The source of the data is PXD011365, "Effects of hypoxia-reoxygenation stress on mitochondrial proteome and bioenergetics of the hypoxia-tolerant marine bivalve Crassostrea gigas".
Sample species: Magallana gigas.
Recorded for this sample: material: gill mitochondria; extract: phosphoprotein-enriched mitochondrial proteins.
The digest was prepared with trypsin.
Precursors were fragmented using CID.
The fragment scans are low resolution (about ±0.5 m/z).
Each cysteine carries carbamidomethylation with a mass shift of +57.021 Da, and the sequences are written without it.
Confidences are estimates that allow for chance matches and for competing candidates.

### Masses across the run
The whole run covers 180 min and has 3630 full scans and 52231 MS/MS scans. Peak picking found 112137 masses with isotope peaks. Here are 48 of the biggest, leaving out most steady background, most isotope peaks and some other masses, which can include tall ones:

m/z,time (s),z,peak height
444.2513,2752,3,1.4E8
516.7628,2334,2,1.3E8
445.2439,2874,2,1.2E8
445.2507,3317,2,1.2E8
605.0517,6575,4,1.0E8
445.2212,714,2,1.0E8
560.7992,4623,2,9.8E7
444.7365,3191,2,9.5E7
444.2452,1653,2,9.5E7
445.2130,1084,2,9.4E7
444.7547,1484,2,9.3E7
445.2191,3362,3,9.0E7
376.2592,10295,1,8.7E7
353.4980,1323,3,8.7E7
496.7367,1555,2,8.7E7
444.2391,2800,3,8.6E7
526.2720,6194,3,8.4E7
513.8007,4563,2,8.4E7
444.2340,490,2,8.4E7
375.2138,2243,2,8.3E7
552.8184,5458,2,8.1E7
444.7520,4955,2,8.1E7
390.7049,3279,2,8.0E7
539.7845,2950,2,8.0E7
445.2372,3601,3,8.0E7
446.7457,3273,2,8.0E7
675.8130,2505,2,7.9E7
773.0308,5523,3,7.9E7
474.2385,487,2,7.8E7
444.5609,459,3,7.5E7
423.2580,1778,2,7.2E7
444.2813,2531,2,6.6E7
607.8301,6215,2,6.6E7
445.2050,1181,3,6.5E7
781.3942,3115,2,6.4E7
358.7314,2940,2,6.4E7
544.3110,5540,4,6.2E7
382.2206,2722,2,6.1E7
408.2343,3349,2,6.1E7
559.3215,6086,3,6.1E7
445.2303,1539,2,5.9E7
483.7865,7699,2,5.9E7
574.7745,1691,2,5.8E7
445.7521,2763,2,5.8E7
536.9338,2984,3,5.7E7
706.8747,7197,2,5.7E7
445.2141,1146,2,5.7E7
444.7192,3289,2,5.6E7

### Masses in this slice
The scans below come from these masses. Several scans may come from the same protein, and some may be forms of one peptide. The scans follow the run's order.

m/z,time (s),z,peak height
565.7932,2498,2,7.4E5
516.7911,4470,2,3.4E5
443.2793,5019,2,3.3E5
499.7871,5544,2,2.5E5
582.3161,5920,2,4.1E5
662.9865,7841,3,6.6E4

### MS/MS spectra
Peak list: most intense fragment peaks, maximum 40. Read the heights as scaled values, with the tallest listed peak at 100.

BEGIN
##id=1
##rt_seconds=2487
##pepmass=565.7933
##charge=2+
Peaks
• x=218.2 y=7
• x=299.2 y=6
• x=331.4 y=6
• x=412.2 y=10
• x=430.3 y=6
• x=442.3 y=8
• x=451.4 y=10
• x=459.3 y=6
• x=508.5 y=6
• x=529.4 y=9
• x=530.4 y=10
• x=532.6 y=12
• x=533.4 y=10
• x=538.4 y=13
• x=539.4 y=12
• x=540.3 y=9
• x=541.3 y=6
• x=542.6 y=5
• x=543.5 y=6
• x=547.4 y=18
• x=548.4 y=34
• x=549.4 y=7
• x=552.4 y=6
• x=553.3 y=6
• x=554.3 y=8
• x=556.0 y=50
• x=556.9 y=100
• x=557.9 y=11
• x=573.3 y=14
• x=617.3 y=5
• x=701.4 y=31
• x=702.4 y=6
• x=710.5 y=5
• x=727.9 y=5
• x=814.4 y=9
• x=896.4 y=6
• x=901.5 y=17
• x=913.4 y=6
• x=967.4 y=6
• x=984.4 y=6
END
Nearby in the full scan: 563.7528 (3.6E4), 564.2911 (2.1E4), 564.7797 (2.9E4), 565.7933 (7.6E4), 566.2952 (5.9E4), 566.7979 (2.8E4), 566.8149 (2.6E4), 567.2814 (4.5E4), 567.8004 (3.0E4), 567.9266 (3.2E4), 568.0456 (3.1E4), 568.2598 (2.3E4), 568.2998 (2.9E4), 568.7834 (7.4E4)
Hits:
1) DNSLQNQIAK (confidence 99%)
Annotated peaks: 218.2 [y2 +AK], 331.4 [y3 +I], 459.3 [y4 +Q], 573.3 [y5 +N], 701.4 [y6 +Q], 814.4 [y7 +L], 901.5 [y8 +S], 451.4 [y8(2+)], 508.5 [y9(2+) +N], 430.3 [b4], 913.4 [b8], 984.4 [b9 +A], 299.2 [b3-18], 412.2 [b4-18], 896.4 [b8-17], 967.4 [b9-17], 556.9 [prec-18(2+)], 702.4 [y6 isotope]

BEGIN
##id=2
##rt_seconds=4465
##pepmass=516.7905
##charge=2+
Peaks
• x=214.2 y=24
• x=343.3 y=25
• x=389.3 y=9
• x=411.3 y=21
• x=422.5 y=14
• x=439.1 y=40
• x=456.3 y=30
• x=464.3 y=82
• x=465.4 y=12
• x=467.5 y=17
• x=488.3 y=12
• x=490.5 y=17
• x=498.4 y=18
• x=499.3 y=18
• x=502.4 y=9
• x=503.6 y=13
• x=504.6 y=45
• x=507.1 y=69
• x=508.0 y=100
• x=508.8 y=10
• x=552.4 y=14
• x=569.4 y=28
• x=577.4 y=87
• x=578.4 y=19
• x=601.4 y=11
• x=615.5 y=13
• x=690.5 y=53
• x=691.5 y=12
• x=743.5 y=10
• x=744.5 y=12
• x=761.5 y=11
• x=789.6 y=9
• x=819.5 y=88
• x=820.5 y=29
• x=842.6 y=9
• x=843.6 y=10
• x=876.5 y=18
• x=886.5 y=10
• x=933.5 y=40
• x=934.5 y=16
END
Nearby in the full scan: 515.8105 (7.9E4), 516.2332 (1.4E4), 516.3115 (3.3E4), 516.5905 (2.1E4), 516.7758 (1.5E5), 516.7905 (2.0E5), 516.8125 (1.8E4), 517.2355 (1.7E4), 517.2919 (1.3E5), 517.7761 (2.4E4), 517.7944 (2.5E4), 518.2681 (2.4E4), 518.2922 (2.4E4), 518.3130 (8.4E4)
Hits:
1) VNELISVMK (confidence 99%)
Annotated peaks: 464.3 [y4], 577.4 [y5 +I], 690.5 [y6 +L], 819.5 [y7 +E], 933.5 [y8 +N], 467.5 [y8(2+)], 214.2 [b2 +VN], 343.3 [b3 +E], 456.3 [b4 +L], 569.4 [b5 +I], 886.5 [b8 +SVM], 552.4 [b5-17], 508.0 [prec-18(2+)], 465.4 [y4 isotope], 578.4 [y5 isotope], 691.5 [y6 isotope], 820.5 [y7 isotope], 934.5 [y8 isotope]

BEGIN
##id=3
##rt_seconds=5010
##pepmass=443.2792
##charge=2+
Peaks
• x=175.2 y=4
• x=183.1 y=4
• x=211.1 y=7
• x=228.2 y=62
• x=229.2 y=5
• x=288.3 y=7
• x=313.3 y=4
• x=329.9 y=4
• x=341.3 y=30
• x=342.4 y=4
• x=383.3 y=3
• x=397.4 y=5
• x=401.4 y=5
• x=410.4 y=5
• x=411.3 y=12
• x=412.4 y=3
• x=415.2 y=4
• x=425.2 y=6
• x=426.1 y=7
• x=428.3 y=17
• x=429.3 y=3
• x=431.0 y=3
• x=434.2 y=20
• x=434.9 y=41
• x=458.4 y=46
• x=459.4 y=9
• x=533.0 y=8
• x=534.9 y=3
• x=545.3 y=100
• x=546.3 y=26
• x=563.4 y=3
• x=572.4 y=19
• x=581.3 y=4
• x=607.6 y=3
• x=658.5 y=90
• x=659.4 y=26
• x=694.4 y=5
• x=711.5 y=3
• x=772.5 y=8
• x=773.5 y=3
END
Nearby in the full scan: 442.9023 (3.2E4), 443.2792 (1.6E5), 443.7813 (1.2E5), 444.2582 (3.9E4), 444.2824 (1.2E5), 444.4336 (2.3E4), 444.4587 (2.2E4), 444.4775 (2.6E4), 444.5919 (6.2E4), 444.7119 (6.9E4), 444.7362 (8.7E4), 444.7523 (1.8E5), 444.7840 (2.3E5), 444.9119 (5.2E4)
Hits:
1) LNISGLIR (confidence 99%)
Annotated peaks: 175.2 [y1 +R], 288.3 [y2 +I], 401.4 [y3 +L], 458.4 [y4 +G], 545.3 [y5 +S], 658.5 [y6 +I], 329.9 [y6(2+)], 772.5 [y7 +N], 228.2 [b2 +LN], 341.3 [b3 +I], 428.3 [b4 +S], 711.5 [b7 +GLI], 383.3 [y3-18], 211.1 [b2-17], 410.4 [b4-18], 411.3 [b4-17], 581.3 [b6-17], 694.4 [b7-17], 313.3 [a3], 434.2 [prec-18(2+)], 412.4 [b4-17 isotope], 429.3 [b4 isotope], 459.4 [y4 isotope], 546.3 [y5 isotope], 659.4 [y6 isotope], 773.5 [y7 isotope]

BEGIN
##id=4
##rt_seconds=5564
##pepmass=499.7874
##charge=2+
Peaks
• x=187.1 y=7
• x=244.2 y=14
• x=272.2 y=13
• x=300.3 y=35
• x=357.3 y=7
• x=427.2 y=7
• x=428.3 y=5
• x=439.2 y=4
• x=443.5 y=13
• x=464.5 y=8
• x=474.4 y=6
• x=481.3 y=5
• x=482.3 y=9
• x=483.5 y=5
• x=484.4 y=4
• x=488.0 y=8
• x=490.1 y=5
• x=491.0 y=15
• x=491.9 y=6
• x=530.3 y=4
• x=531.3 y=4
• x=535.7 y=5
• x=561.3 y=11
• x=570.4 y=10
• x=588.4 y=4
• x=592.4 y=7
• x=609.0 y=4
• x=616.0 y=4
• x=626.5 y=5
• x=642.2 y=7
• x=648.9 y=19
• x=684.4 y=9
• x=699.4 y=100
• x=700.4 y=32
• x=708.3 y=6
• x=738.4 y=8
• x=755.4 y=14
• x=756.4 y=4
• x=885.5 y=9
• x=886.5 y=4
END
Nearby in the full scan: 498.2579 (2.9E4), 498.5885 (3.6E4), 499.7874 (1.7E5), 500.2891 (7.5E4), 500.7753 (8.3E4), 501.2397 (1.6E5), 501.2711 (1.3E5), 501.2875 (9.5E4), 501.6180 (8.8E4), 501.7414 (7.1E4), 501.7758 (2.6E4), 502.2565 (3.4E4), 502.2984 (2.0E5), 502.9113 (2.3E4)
Hits:
1) LWENVLPK (confidence 98%)
Annotated peaks: 244.2 [y2 +PK], 357.3 [y3 +L], 570.4 [y5 +NV], 699.4 [y6 +E], 885.5 [y7 +W], 443.5 [y7(2+)], 300.3 [b2 +LW], 642.2 [b5 +ENV], 755.4 [b6 +L], 439.2 [y4-17], 738.4 [b6-17], 272.2 [a2], 491.0 [prec-18(2+)], 700.4 [y6 isotope], 756.4 [b6 isotope], 886.5 [y7 isotope]

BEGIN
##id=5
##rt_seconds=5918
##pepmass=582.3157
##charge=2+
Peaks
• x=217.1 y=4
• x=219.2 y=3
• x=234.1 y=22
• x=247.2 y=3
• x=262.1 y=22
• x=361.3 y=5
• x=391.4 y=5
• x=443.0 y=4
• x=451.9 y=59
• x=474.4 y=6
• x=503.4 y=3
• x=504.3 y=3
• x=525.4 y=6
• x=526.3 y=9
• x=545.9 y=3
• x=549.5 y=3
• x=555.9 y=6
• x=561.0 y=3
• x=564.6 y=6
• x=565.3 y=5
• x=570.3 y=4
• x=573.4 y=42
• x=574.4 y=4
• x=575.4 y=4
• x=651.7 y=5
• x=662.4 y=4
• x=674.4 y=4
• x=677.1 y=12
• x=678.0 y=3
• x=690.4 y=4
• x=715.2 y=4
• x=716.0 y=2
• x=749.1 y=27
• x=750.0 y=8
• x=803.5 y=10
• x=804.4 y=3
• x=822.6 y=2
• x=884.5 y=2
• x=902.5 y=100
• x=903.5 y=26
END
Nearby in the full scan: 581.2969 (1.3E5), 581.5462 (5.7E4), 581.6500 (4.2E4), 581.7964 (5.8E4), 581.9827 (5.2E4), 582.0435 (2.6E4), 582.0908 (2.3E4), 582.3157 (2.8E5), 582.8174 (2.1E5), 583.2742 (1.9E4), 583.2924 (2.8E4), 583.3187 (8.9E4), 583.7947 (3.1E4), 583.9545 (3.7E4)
Hits:
1) NFPTMVSVLR (confidence 90%)
Annotated peaks: 474.4 [y4], 902.5 [y8], 451.9 [y8(2+)], 525.4 [y9(2+) +F], 262.1 [b2 +NF], 690.4 [b6], 884.5 [y8-18], 234.1 [a2], 903.5 [y8 isotope]

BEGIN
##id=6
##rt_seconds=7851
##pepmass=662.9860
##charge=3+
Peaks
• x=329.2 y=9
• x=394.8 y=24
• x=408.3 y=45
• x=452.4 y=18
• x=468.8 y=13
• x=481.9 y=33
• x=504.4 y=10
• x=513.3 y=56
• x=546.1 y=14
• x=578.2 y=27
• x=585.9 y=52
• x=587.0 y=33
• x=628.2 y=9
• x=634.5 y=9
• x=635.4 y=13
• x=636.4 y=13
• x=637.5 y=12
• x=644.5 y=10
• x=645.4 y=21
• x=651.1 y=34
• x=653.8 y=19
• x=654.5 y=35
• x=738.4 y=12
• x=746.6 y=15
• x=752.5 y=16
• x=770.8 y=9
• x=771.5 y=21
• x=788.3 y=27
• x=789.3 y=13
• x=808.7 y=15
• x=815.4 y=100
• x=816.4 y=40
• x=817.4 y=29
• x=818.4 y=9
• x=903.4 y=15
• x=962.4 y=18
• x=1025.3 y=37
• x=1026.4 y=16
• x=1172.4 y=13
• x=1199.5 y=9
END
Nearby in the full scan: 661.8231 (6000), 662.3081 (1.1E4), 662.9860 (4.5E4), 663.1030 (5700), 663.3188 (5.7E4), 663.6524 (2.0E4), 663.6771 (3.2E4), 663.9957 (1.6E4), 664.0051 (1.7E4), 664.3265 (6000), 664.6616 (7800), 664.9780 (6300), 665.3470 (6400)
Hits:
1) QLDYEASFAFPNFQGPR (confidence 90%)
Annotated peaks: 329.2 [y3 +GPR], 815.4 [y7], 408.3 [y7(2+)], 962.4 [y8 +F], 481.9 [y8(2+)], 634.5 [y11(2+) +SFA], 1025.3 [b9], 513.3 [b9(2+)], 1172.4 [b10 +F], 635.4 [b11(2+) +P], 468.8 [b8-18(2+)], 504.4 [b9-18(2+)], 816.4 [y7 isotope], 1026.4 [b9 isotope]

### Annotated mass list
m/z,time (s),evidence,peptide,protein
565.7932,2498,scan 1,DNSLQNQIAK,RAP domain-containing protein (A0A8W8NFA8)
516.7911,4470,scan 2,VNELISVMK,RAP domain-containing protein (A0A8W8NFA8)
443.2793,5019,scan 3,LNISGLIR,RAP domain-containing protein (A0A8W8NFA8)
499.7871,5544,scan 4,LWENVLPK,RAP domain-containing protein (A0A8W8NFA8)
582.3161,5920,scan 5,NFPTMVSVLR,RAP domain-containing protein (A0A8W8NFA8)
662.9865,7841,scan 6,QLDYEASFAFPNFQGPR,RAP domain-containing protein (A0A8W8NFA8)

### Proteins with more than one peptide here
- Scans 1, 2, 3, 4, 5 and 6: 6 peptides of RAP domain-containing protein (A0A8W8NFA8, Magallana gigas). These scans cover residues 178-185, 189-196, 206-215, 227-235 and 460-486 of its 625 residues.